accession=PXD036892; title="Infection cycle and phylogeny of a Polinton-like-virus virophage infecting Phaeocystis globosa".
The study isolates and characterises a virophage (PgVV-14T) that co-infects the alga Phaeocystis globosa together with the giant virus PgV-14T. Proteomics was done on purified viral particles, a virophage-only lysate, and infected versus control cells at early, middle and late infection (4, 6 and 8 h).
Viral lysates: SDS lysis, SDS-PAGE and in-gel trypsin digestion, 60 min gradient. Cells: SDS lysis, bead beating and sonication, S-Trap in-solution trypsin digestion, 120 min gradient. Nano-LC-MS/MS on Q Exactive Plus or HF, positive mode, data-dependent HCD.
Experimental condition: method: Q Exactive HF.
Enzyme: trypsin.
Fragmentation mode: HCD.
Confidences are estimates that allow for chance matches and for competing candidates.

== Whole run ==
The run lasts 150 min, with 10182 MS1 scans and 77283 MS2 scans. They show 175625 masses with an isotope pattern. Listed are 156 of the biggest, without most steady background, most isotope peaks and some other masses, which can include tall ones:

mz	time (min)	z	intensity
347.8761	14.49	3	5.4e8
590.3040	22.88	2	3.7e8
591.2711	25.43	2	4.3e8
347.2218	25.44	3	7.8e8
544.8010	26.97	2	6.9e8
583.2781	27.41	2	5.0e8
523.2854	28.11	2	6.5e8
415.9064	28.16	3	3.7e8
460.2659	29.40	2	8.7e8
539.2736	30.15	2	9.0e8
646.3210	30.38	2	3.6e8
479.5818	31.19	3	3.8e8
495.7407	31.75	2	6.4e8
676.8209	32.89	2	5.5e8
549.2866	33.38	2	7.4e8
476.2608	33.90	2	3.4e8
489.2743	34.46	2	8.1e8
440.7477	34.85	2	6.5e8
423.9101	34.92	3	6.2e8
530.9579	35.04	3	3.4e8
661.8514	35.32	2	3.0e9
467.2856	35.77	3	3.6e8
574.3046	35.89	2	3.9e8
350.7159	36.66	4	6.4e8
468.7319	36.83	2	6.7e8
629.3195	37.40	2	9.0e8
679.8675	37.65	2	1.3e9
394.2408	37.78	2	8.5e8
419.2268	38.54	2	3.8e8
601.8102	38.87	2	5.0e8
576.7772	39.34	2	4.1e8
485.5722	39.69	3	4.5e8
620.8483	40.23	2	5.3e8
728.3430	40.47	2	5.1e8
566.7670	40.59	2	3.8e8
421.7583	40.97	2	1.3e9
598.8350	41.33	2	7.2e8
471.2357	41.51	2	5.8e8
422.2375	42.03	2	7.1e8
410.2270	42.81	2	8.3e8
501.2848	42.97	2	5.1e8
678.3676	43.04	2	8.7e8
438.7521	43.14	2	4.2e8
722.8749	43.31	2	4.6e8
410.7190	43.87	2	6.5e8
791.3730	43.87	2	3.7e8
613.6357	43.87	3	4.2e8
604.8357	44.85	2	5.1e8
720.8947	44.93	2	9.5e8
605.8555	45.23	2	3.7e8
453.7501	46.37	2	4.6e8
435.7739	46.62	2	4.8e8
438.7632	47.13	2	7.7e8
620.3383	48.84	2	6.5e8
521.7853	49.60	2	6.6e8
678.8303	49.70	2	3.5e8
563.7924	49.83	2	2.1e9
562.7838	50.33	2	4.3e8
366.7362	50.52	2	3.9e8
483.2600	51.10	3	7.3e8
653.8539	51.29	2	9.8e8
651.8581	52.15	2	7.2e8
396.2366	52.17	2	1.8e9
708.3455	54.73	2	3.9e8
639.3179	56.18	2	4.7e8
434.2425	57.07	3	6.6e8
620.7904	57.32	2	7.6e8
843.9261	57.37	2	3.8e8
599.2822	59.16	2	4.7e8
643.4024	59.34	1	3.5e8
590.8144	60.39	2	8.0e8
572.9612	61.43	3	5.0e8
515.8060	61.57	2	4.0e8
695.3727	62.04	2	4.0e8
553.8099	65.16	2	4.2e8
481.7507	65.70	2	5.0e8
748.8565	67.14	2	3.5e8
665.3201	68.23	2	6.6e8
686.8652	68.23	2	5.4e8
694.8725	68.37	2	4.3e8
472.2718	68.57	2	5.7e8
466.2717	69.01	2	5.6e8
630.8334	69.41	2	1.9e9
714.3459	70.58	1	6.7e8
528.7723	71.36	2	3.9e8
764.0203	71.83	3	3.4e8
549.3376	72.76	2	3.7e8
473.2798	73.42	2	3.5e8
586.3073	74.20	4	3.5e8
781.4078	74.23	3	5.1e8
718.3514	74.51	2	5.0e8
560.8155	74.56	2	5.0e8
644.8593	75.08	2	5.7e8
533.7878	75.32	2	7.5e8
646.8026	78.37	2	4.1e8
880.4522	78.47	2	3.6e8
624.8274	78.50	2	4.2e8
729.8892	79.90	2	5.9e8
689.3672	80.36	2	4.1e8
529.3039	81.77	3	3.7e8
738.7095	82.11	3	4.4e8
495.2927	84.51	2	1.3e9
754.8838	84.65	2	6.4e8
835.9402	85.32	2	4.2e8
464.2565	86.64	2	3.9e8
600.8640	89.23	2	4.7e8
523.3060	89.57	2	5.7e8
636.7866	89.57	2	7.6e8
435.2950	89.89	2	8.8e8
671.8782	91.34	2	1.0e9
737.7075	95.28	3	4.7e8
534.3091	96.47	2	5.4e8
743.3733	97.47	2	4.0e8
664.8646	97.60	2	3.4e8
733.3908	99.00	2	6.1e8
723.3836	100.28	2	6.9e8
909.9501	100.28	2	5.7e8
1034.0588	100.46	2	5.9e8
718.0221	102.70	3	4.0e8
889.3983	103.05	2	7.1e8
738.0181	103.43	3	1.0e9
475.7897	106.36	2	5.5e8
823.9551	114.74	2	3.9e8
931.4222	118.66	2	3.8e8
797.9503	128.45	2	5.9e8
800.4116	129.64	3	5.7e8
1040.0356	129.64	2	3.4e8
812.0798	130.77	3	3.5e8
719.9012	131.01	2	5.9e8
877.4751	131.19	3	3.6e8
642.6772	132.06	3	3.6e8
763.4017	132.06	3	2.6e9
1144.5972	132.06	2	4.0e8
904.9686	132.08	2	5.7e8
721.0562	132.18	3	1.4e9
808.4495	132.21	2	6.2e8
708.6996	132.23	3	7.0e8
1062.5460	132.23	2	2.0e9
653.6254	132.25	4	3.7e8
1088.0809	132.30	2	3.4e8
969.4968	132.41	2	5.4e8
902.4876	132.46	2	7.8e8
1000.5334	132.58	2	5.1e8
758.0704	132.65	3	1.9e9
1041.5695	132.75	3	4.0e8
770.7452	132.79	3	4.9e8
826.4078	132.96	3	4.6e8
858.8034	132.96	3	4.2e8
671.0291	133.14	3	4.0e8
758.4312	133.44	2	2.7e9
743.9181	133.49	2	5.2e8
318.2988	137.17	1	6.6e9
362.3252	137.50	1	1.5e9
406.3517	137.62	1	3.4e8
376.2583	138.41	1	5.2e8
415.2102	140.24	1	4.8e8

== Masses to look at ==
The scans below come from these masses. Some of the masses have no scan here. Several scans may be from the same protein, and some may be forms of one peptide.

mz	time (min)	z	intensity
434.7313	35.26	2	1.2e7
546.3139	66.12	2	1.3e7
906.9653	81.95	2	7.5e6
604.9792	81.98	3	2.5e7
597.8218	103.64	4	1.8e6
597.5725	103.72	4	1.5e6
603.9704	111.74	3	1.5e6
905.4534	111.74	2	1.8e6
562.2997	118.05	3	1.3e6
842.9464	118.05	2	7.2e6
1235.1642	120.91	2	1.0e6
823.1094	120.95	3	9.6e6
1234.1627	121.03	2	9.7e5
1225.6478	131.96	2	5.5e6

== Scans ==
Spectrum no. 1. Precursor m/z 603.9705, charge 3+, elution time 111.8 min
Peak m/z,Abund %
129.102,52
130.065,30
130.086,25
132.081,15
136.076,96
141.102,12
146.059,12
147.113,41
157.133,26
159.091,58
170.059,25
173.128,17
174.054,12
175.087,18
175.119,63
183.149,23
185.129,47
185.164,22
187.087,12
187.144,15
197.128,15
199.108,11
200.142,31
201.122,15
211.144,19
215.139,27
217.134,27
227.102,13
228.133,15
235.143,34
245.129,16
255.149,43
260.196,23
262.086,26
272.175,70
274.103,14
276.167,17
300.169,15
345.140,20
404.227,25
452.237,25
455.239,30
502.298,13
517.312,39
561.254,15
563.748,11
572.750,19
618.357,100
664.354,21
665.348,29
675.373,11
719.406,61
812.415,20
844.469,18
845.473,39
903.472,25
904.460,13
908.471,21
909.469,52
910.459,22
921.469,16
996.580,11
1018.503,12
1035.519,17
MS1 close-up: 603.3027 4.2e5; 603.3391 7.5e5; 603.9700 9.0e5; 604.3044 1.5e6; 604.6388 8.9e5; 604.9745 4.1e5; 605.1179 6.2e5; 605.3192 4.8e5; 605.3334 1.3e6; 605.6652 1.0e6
Fragment annotation: 175.12 = y1 | 276.17 = y2 | 404.23 = y3 | 517.31 = y4 | 618.36 = y5 | 719.41 = y6 | 921.47 = y7 | 1035.52 = y8 | 812.42 = y14++ | 300.17 = b2 | 561.25 = b5 | 903.47 = y7-H2O | 904.46 = y7-NH3 | 452.24 = y7-H2O++ | 1018.50 = y8-NH3 | 272.18 = a2 | 228.13 = int LGG | 262.09 = int GGM(ox) | 159.09 = imm. W
Peptide call: WLGGM(ox)LTNW(ox)TTLQTR
Conf.: fairly high
Protein: Small ribosomal subunit protein uS2c (rps2, R9ZSE2, Phaeocystis globosa)

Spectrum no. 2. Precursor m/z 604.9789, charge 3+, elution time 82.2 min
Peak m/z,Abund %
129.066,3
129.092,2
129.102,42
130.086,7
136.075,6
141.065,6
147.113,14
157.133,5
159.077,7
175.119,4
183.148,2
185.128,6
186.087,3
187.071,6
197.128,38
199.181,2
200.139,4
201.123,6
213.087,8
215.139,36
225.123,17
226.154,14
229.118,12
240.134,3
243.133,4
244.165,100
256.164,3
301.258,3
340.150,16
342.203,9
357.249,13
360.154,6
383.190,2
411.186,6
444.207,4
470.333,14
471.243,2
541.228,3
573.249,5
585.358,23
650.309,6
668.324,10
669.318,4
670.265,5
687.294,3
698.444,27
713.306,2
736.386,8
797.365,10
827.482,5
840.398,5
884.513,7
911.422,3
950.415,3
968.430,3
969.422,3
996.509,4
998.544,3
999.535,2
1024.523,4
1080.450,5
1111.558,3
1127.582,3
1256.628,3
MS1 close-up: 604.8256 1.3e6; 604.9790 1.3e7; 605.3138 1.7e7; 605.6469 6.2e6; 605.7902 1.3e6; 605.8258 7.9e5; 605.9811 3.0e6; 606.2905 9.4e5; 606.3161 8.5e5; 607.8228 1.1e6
Fragment annotation: 147.11 = y1 | 244.17 = y2 | 357.25 = y3 | 470.33 = y4 | 585.36 = y5 | 698.44 = y6 | 827.48 = y7 | 884.51 = y8 | 998.54 = y9 | 1127.58 = y10 | 1256.63 = y11 | 243.13 = b2 | 129.10 = y1-H2O | 130.09 = y1-NH3 | 226.15 = y2-H2O | 225.12 = b2-H2O | 340.15 = b3-H2O | 411.19 = b4-H2O | 668.32 = b6-H2O | 797.37 = b7-H2O | 968.43 = b9-H2O | 969.42 = b9-NH3 | 215.14 = a2 | 159.08 = int DA-CO | 187.07 = int DA | 200.14 = int AK | 201.12 = int LD-CO | 229.12 = int LD | 342.20 = int LDL | 444.21 = int DAKE | 471.24 = int ELDL
Peptide call: ELDAKEENGELDLLPK
Conf.: high
Protein: Small ribosomal subunit protein uS2c (rps2, R9ZSE2, Phaeocystis globosa)

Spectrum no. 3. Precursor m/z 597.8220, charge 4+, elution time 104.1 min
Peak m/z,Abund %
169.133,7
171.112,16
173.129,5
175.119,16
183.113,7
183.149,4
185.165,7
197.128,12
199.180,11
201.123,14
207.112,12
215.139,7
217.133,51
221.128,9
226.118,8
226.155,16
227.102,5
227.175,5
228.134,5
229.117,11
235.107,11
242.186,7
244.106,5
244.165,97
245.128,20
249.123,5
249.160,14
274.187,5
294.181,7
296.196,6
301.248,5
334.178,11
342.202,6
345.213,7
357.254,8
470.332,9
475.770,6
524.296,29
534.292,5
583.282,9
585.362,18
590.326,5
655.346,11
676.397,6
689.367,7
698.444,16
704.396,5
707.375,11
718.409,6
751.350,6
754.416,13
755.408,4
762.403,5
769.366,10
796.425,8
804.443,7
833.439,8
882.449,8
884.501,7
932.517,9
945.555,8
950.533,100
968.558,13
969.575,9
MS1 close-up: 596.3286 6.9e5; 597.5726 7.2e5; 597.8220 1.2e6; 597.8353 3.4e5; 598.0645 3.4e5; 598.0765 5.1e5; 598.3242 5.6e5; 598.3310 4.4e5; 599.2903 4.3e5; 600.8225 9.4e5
Relative to scan 2, this peptide measures about 575.34 Da heavier. The peaks in common include that scan's y2, y3, y4, y5, y6 and y8.
Fragment annotation: 244.17 = y2 | 357.25 = y3 | 470.33 = y4 | 585.36 = y5 | 698.44 = y6 | 884.50 = y8 | 171.11 = b2 | 334.18 = b3 | 704.40 = b6 | 932.52 = b8 | 226.16 = y2-H2O | 676.40 = a6 | 342.20 = int LDL | 534.29 = int YLKE
Peptide call: VAYLKELDAKEEN(deam)GELDLLPK
Conf.: low
Could also be: VAYLKELDAKEENGELDLLPK isolated at M+1, low
Protein: Small ribosomal subunit protein uS2c (rps2, R9ZSE2, Phaeocystis globosa)

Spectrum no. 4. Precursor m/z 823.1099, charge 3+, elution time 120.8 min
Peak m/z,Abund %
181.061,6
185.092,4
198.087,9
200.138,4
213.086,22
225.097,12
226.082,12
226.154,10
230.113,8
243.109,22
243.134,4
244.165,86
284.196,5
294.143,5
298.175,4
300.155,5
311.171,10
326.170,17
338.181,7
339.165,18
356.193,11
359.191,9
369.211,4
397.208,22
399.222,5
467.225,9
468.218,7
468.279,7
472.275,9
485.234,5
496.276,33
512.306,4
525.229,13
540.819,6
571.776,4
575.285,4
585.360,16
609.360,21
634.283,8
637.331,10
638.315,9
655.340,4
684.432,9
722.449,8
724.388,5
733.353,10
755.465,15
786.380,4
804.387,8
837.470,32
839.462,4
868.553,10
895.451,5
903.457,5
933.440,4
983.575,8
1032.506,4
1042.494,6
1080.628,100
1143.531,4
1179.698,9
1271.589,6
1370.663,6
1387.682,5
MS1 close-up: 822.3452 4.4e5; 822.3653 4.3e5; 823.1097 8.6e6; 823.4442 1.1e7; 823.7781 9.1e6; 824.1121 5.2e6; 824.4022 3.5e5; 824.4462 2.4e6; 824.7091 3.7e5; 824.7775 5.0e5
Fragment annotation: 244.17 = y2 | 359.19 = y3 | 472.28 = y4 | 585.36 = y5 | 684.43 = y6 | 755.47 = y7 | 868.55 = y8 | 983.58 = y9 | 1080.63 = y10 | 540.82 = y10++ | 1179.70 = y11 | 243.11 = b2 | 356.19 = b3 | 485.23 = b4 | 655.34 = b6 | 1387.68 = b12 | 226.15 = y2-H2O | 225.10 = b2-H2O | 226.08 = b2-NH3 | 338.18 = b3-H2O | 339.17 = b3-NH3 | 467.23 = b4-H2O | 525.23 = b5-NH3 | 637.33 = b6-H2O | 638.32 = b6-NH3 | 895.45 = b8-NH3 | 1042.49 = b9-NH3 | 1143.53 = b10-NH3 | 571.78 = b10-H2O++ | 1271.59 = b11-NH3 | 1370.66 = b12-NH3 | 185.09 = int PD-CO | 213.09 = int PD | 230.11 = int TQ | 243.13 = int LE | 284.20 = int IAV | 300.16 = int LEG | 326.17 = int PDI | 397.21 = int PDIA | 399.22 = int DIAV | 496.28 = int PDIAV | 609.36 = int PDIAVI
Peptide call: QNLEGLKEM(ox)TQVPDIAVIIDPK
Conf.: high
Protein: Small ribosomal subunit protein uS2c (rps2, R9ZSE2, Phaeocystis globosa)

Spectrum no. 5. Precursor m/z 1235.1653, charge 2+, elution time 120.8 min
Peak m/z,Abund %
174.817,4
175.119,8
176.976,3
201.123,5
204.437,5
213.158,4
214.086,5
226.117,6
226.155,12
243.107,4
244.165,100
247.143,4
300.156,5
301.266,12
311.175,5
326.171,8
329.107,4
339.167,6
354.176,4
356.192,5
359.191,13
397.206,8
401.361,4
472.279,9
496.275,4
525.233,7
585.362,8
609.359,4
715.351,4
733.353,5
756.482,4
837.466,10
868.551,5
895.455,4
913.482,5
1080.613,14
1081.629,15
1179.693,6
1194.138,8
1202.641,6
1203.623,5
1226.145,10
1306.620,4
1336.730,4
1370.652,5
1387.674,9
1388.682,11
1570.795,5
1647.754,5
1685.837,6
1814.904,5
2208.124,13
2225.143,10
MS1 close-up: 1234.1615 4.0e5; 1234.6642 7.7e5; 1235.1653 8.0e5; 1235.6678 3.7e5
Fragment annotation: 244.17 = y2 | 359.19 = y3 | 472.28 = y4 | 585.36 = y5 | 868.55 = y8 | 1080.61 = y10 | 1179.69 = y11 | 243.11 = b2 | 356.19 = b3 | 1387.67 = b12 | 226.16 = y2-H2O | 339.17 = b3-NH3 | 525.23 = b5-NH3 | 895.46 = b8-NH3 | 1370.65 = b12-NH3 | 213.16 = int VI | 300.16 = int LEG | 326.17 = int PDI | 397.21 = int PDIA | 496.28 = int PDIAV | 609.36 = int PDIAVI | 1388.68 = b12 iso1
Peptide call: QNLEGLKEM(ox)TQVPDIAVIIDPK isolated at M+2
Conf.: fairly high
Protein: Small ribosomal subunit protein uS2c (rps2, R9ZSE2, Phaeocystis globosa)

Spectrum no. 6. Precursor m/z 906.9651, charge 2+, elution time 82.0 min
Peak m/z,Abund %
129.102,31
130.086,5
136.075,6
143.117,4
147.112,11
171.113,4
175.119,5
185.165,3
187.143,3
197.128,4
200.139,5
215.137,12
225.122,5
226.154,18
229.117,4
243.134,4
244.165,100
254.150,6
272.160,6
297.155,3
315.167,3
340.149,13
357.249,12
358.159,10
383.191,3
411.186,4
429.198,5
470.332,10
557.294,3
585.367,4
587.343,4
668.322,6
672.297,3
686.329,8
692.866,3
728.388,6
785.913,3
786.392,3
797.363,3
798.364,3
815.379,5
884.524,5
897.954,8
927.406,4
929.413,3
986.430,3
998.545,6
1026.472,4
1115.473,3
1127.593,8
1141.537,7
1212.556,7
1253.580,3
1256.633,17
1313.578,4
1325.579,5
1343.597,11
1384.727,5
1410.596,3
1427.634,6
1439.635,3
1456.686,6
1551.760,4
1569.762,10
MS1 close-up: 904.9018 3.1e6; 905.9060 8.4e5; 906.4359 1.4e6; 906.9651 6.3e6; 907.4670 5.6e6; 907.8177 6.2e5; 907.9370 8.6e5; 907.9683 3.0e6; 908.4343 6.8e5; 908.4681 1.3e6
The same neutral mass as scan 2, at another charge and at about the same time. Shared peaks include that scan's y2, y3, y4, y5, y8, y9, y10 and y11.
Fragment annotation: 147.11 = y1 | 244.17 = y2 | 357.25 = y3 | 470.33 = y4 | 585.37 = y5 | 884.52 = y8 | 998.55 = y9 | 1127.59 = y10 | 1256.63 = y11 | 1384.73 = y12 | 692.87 = y12++ | 728.39 = y13++ | 785.91 = y14++ | 243.13 = b2 | 358.16 = b3 | 429.20 = b4 | 557.29 = b5 | 686.33 = b6 | 815.38 = b7 | 929.41 = b8 | 986.43 = b9 | 1115.47 = b10 | 1343.60 = b12 | 672.30 = b12++ | 1456.69 = b13 | 1569.76 = b14 | 129.10 = y1-H2O | 130.09 = y1-NH3 | 226.15 = y2-H2O | 225.12 = b2-H2O | 340.15 = b3-H2O | 411.19 = b4-H2O | 668.32 = b6-H2O | 797.36 = b7-H2O | 798.36 = b7-NH3 | 1325.58 = b12-H2O | 1439.64 = b13-NH3 | 1551.76 = b14-H2O | 215.14 = a2 | 897.95 = precursor-H2O++ | 200.14 = int AK | 229.12 = int LD | 315.17 = int DAK
Peptide call: ELDAKEENGELDLLPK
Conf.: high
Protein: Small ribosomal subunit protein uS2c (rps2, R9ZSE2, Phaeocystis globosa)

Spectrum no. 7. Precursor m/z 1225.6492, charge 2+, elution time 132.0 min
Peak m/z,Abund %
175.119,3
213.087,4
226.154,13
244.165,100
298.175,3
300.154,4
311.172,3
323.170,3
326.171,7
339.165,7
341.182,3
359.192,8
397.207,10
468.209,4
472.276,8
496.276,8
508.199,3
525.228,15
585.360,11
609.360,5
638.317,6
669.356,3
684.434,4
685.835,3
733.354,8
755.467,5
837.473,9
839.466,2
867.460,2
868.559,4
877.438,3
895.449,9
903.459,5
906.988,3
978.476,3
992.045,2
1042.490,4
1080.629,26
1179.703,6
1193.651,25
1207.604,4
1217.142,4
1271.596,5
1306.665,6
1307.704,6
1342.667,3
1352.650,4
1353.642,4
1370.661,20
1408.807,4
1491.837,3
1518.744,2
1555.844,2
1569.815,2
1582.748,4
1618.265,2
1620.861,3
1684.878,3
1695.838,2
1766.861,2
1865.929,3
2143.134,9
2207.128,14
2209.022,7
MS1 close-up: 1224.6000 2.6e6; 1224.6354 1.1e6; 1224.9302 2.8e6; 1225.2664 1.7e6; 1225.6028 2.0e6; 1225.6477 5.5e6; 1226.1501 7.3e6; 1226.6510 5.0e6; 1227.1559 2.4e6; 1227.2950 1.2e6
Compared with scan 4, the neutral mass is about 17.02 Da lighter. Recurring here: that scan's y3, y4, y5, y6, y7, y8, y10 and y11. Moved by the same mass: scan 4's b3 to 339.17, b4 to 468.21, b6 to 638.32, b12 to 1370.66.
Fragment annotation: 244.17 = y2 | 359.19 = y3 | 472.28 = y4 | 585.36 = y5 | 684.43 = y6 | 755.47 = y7 | 868.56 = y8 | 1080.63 = y10 | 1179.70 = y11 | 1408.81 = y13 | 1555.84 = y14 | 1684.88 = y15 | 906.99 = y16++ | 992.05 = y18++ | 339.17 = b3 | 468.21 = b4 | 525.23 = b5 | 638.32 = b6 | 895.45 = b8 | 1042.49 = b9 | 1271.60 = b11 | 1370.66 = b12 | 685.84 = b12++ | 1582.75 = b14 | 1695.84 = b15 | 1766.86 = b16 | 1865.93 = b17 | 2207.13 = b20 | 226.15 = y2-H2O | 341.18 = y3-H2O | 1491.84 = y14-CH4SO | 508.20 = b5-NH3 | 877.44 = b8-H2O | 1306.67 = b12-CH4SO | 1352.65 = b12-H2O | 1353.64 = b12-NH3 | 1518.74 = b14-CH4SO | 2143.13 = b20-CH4SO | 311.17 = a3 | 867.46 = a8 | 1342.67 = a12 | 1193.65 = precursor-CH4SO++ | 1217.14 = precursor-NH3++ | 213.09 = int PD | 300.15 = int LEG | 326.17 = int PDI | 397.21 = int PDIA | 496.28 = int PDIAV | 609.36 = int PDIAVI
Peptide call: (pyro)-QNLEGLKEM(ox)TQVPDIAVIIDPK
Conf.: high
Protein: Small ribosomal subunit protein uS2c (rps2, R9ZSE2, Phaeocystis globosa)

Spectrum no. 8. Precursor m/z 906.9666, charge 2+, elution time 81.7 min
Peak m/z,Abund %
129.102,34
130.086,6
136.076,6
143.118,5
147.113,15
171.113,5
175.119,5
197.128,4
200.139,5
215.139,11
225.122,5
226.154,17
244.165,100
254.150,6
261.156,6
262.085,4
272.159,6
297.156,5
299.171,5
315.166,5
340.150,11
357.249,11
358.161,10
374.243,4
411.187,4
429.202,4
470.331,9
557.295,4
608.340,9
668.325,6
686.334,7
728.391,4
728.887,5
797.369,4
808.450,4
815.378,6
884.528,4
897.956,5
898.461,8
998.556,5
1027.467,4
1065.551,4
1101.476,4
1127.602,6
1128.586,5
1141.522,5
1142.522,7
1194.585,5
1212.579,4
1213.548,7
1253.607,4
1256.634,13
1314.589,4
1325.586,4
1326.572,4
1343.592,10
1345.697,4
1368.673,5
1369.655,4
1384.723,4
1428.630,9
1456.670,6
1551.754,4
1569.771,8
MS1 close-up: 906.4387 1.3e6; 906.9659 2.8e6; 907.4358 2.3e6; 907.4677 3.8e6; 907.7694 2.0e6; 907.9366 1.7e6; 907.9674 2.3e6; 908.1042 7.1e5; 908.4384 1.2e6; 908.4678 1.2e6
Same precursor as scan 6 and at about the same time. Recurring here: that scan's y2, y3, y4, y9, y10, y11, y12 and y13++.
Fragment annotation: 147.11 = y1 | 244.17 = y2 | 357.25 = y3 | 470.33 = y4 | 998.56 = y9 | 1127.60 = y10 | 1256.63 = y11 | 1384.72 = y12 | 728.39 = y13++ | 358.16 = b3 | 429.20 = b4 | 557.30 = b5 | 686.33 = b6 | 815.38 = b7 | 1343.59 = b12 | 1456.67 = b13 | 1569.77 = b14 | 129.10 = y1-H2O | 130.09 = y1-NH3 | 226.15 = y2-H2O | 225.12 = b2-H2O | 340.15 = b3-H2O | 411.19 = b4-H2O | 668.33 = b6-H2O | 797.37 = b7-H2O | 1325.59 = b12-H2O | 1326.57 = b12-NH3 | 1551.75 = b14-H2O | 215.14 = a2 | 897.96 = precursor-H2O++ | 898.46 = precursor-NH3++ | 200.14 = int AK | 315.17 = int DAK | 728.89 = y13++ iso1
Peptide call: ELDAKEENGELDLLPK
Conf.: high
Protein: Small ribosomal subunit protein uS2c (rps2, R9ZSE2, Phaeocystis globosa)

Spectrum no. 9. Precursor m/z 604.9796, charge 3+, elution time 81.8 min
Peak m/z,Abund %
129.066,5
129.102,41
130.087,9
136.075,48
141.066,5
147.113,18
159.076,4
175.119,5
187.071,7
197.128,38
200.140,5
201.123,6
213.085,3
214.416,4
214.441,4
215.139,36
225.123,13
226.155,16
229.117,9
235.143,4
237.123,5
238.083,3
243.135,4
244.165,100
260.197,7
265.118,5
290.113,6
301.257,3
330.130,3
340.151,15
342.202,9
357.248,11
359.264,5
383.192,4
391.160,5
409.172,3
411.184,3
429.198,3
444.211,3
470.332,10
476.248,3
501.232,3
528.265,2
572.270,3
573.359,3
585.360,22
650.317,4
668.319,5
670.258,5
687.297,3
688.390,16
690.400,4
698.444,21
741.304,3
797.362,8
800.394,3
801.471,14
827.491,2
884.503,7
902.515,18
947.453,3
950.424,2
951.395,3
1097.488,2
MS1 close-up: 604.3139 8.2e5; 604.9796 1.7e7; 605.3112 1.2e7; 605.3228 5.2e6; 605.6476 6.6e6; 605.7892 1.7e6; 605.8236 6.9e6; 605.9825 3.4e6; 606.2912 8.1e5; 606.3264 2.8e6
The same neutral mass as scan 6, at another charge and at about the same time. Shared peaks include that scan's b2, b4, y1, y2, y3, y4 and y5.
Fragment annotation: 147.11 = y1 | 244.17 = y2 | 357.25 = y3 | 470.33 = y4 | 585.36 = y5 | 698.44 = y6 | 827.49 = y7 | 884.50 = y8 | 243.14 = b2 | 429.20 = b4 | 129.10 = y1-H2O | 130.09 = y1-NH3 | 226.16 = y2-H2O | 225.12 = b2-H2O | 340.15 = b3-H2O | 411.18 = b4-H2O | 668.32 = b6-H2O | 797.36 = b7-H2O | 1097.49 = b10-H2O | 215.14 = a2 | 159.08 = int DA-CO | 187.07 = int DA | 200.14 = int AK | 201.12 = int LD-CO | 229.12 = int LD | 342.20 = int LDL | 444.21 = int DAKE | 501.23 = int KEEN
Peptide call: ELDAKEENGELDLLPK
Conf.: high
Protein: Small ribosomal subunit protein uS2c (rps2, R9ZSE2, Phaeocystis globosa)

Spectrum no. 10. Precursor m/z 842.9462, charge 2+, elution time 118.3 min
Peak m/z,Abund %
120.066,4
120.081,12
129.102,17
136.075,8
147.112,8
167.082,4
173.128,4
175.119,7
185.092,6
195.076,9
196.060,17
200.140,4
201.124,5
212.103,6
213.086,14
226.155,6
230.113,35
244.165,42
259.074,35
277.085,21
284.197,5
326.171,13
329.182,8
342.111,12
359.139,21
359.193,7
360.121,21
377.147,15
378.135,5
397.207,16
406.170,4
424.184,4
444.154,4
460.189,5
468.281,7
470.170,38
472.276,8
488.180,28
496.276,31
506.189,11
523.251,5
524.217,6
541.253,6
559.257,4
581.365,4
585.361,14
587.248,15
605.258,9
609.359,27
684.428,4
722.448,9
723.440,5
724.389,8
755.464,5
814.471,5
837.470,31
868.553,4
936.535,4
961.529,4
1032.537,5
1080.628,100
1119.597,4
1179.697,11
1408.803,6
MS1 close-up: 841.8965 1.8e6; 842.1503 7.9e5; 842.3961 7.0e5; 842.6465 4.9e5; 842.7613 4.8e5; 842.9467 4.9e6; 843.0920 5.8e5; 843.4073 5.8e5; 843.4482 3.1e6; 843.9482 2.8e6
Against scan 4, the neutral mass is about 782.43 Da lighter. Recurring here: that scan's y3, y4, y5, y6, y7, y8, y10 and y11. Moved by the same mass: scan 4's b12 to 605.26 (b5 here).
Fragment annotation: 147.11 = y1 | 244.17 = y2 | 359.19 = y3 | 472.28 = y4 | 585.36 = y5 | 684.43 = y6 | 755.46 = y7 | 868.55 = y8 | 1080.63 = y10 | 1179.70 = y11 | 1408.80 = y13 | 277.09 = b2 | 378.14 = b3 | 506.19 = b4 | 605.26 = b5 | 129.10 = y1-H2O | 226.16 = y2-H2O | 213.09 = b2-CH4SO | 259.07 = b2-H2O | 360.12 = b3-H2O | 488.18 = b4-H2O | 587.25 = b5-H2O | 212.10 = int TQ-H2O | 230.11 = int TQ | 284.20 = int IAV | 326.17 = int PDI | 329.18 = int TQV | 359.14 = int M(ox)TQ-H2O | 377.15 = int M(ox)TQ | 397.21 = int PDIA | 496.28 = int PDIAV | 609.36 = int PDIAVI
Peptide call: EM(ox)TQVPDIAVIIDPK
Conf.: high
Protein: Small ribosomal subunit protein uS2c (rps2, R9ZSE2, Phaeocystis globosa)

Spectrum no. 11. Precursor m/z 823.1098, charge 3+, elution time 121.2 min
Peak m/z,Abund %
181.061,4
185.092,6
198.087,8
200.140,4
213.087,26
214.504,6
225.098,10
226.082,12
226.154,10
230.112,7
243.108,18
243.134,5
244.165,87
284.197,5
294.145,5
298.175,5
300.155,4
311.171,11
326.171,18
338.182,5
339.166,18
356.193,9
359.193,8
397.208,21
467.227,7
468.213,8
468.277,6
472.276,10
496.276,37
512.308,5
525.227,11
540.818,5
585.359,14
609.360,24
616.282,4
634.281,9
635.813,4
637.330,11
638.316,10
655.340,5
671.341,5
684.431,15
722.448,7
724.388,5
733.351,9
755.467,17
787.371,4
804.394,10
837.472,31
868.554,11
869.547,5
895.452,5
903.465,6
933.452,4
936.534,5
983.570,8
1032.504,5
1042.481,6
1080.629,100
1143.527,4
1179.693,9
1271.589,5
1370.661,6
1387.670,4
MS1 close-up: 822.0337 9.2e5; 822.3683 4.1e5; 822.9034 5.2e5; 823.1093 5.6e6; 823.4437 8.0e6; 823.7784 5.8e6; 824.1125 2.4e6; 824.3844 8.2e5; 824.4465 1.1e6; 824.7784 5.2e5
Same precursor as scan 4 and at about the same time. The peaks in common include scan 4's y5, y6, y7, y8, y9, y10, y10++ and y11.
Fragment annotation: 244.17 = y2 | 359.19 = y3 | 472.28 = y4 | 585.36 = y5 | 684.43 = y6 | 755.47 = y7 | 868.55 = y8 | 983.57 = y9 | 1080.63 = y10 | 540.82 = y10++ | 1179.69 = y11 | 243.11 = b2 | 356.19 = b3 | 655.34 = b6 | 226.15 = y2-H2O | 225.10 = b2-H2O | 226.08 = b2-NH3 | 338.18 = b3-H2O | 339.17 = b3-NH3 | 467.23 = b4-H2O | 468.21 = b4-NH3 | 525.23 = b5-NH3 | 637.33 = b6-H2O | 638.32 = b6-NH3 | 895.45 = b8-NH3 | 1042.48 = b9-NH3 | 1143.53 = b10-NH3 | 1271.59 = b11-NH3 | 635.81 = b11-H2O++ | 1370.66 = b12-NH3 | 185.09 = int PD-CO | 213.09 = int PD | 230.11 = int TQ | 243.13 = int LE | 284.20 = int IAV | 300.16 = int LEG | 326.17 = int PDI | 397.21 = int PDIA | 496.28 = int PDIAV | 609.36 = int PDIAVI
Peptide call: QNLEGLKEM(ox)TQVPDIAVIIDPK
Conf.: high
Protein: Small ribosomal subunit protein uS2c (rps2, R9ZSE2, Phaeocystis globosa)

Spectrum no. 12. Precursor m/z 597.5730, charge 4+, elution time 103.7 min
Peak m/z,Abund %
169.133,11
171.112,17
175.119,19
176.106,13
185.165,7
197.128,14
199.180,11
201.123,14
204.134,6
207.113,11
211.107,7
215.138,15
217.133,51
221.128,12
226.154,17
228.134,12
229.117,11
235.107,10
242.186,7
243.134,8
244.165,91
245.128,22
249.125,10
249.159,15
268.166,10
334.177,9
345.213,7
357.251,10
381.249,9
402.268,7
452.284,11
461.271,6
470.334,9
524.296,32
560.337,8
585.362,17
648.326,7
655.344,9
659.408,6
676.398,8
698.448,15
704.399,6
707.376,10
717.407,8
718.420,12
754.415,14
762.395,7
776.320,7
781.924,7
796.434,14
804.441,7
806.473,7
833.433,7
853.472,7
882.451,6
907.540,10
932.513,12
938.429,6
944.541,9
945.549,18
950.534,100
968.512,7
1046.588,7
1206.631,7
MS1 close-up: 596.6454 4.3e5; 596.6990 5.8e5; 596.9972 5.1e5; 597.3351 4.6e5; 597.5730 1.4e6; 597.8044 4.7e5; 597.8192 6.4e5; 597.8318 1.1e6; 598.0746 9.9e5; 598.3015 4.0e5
Relative to scan 8, this peptide measures about 574.34 Da heavier. The peaks in common include that scan's y2, y3 and y4. Shifted by that mass: that scan's b3 to 932.51 (b8 here).
Fragment annotation: 244.17 = y2 | 357.25 = y3 | 470.33 = y4 | 585.36 = y5 | 698.45 = y6 | 171.11 = b2 | 334.18 = b3 | 704.40 = b6 | 932.51 = b8 | 226.15 = y2-H2O | 833.43 = y15-H2O++ | 796.43 = precursor+++
Peptide call: VAYLKELDAKEENGELDLLPK
Conf.: fairly high
Protein: Small ribosomal subunit protein uS2c (rps2, R9ZSE2, Phaeocystis globosa)

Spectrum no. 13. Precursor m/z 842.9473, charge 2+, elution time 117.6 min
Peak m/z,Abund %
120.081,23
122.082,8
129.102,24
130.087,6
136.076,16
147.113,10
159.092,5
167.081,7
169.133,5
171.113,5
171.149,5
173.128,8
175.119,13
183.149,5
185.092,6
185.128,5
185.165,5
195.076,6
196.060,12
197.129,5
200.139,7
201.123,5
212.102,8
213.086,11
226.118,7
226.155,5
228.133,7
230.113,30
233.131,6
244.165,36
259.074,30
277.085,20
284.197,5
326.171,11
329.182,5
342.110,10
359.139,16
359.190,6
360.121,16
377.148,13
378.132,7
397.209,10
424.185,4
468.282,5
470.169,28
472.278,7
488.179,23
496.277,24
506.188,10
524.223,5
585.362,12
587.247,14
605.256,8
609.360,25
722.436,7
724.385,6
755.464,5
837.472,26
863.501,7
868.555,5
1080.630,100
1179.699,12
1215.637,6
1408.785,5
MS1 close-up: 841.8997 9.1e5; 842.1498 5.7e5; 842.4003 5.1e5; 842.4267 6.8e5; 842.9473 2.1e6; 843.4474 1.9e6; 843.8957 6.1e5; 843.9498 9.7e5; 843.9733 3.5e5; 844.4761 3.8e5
The same precursor as scan 10. The peaks in common include scan 10's y3, y4, y5, y7, y8, y10, y11 and y13.
Fragment annotation: 147.11 = y1 | 244.17 = y2 | 359.19 = y3 | 472.28 = y4 | 585.36 = y5 | 755.46 = y7 | 868.56 = y8 | 1080.63 = y10 | 1179.70 = y11 | 1408.79 = y13 | 277.09 = b2 | 378.13 = b3 | 506.19 = b4 | 605.26 = b5 | 129.10 = y1-H2O | 130.09 = y1-NH3 | 226.16 = y2-H2O | 213.09 = b2-CH4SO | 259.07 = b2-H2O | 360.12 = b3-H2O | 488.18 = b4-H2O | 587.25 = b5-H2O | 169.13 = int VP-CO | 171.11 = int AV | 185.13 = int IA | 197.13 = int VP | 200.14 = int QV-CO | 212.10 = int TQ-H2O | 228.13 = int QV | 230.11 = int TQ | 284.20 = int IAV | 326.17 = int PDI | 329.18 = int TQV | 359.14 = int M(ox)TQ-H2O | 377.15 = int M(ox)TQ | 397.21 = int PDIA | 496.28 = int PDIAV | 609.36 = int PDIAVI
Peptide call: EM(ox)TQVPDIAVIIDPK
Conf.: high
Protein: Small ribosomal subunit protein uS2c (rps2, R9ZSE2, Phaeocystis globosa)

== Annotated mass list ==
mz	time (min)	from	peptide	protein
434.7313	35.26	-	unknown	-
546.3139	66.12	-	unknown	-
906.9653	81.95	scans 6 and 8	ELDAKEENGELDLLPK	rps2
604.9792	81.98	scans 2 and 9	ELDAKEENGELDLLPK	rps2
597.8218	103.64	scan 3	VAYLKELDAKEEN(deam)GELDLLPK (uncertain)	rps2
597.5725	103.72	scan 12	VAYLKELDAKEENGELDLLPK	rps2
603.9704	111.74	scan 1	WLGGM(ox)LTNW(ox)TTLQTR	rps2
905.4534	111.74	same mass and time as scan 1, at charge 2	WLGGM(ox)LTNW(ox)TTLQTR	rps2
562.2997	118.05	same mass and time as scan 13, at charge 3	EM(ox)TQVPDIAVIIDPK	rps2
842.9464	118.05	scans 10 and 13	EM(ox)TQVPDIAVIIDPK	rps2
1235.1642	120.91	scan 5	QNLEGLKEM(ox)TQVPDIAVIIDPK isolated at M+2	rps2
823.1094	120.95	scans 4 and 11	QNLEGLKEM(ox)TQVPDIAVIIDPK	rps2
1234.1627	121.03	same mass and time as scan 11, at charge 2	QNLEGLKEM(ox)TQVPDIAVIIDPK	rps2
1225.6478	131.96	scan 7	(pyro)-QNLEGLKEM(ox)TQVPDIAVIIDPK	rps2

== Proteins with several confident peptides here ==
- Scans 1, 2, 3, 4, 5, 6, 7, 8, 9, 10, 11, 12 and 13: 5 peptides of Small ribosomal subunit protein uS2c (rps2, R9ZSE2, Phaeocystis globosa). These scans cover residues 96-131 and 146-167 of its 229 residues.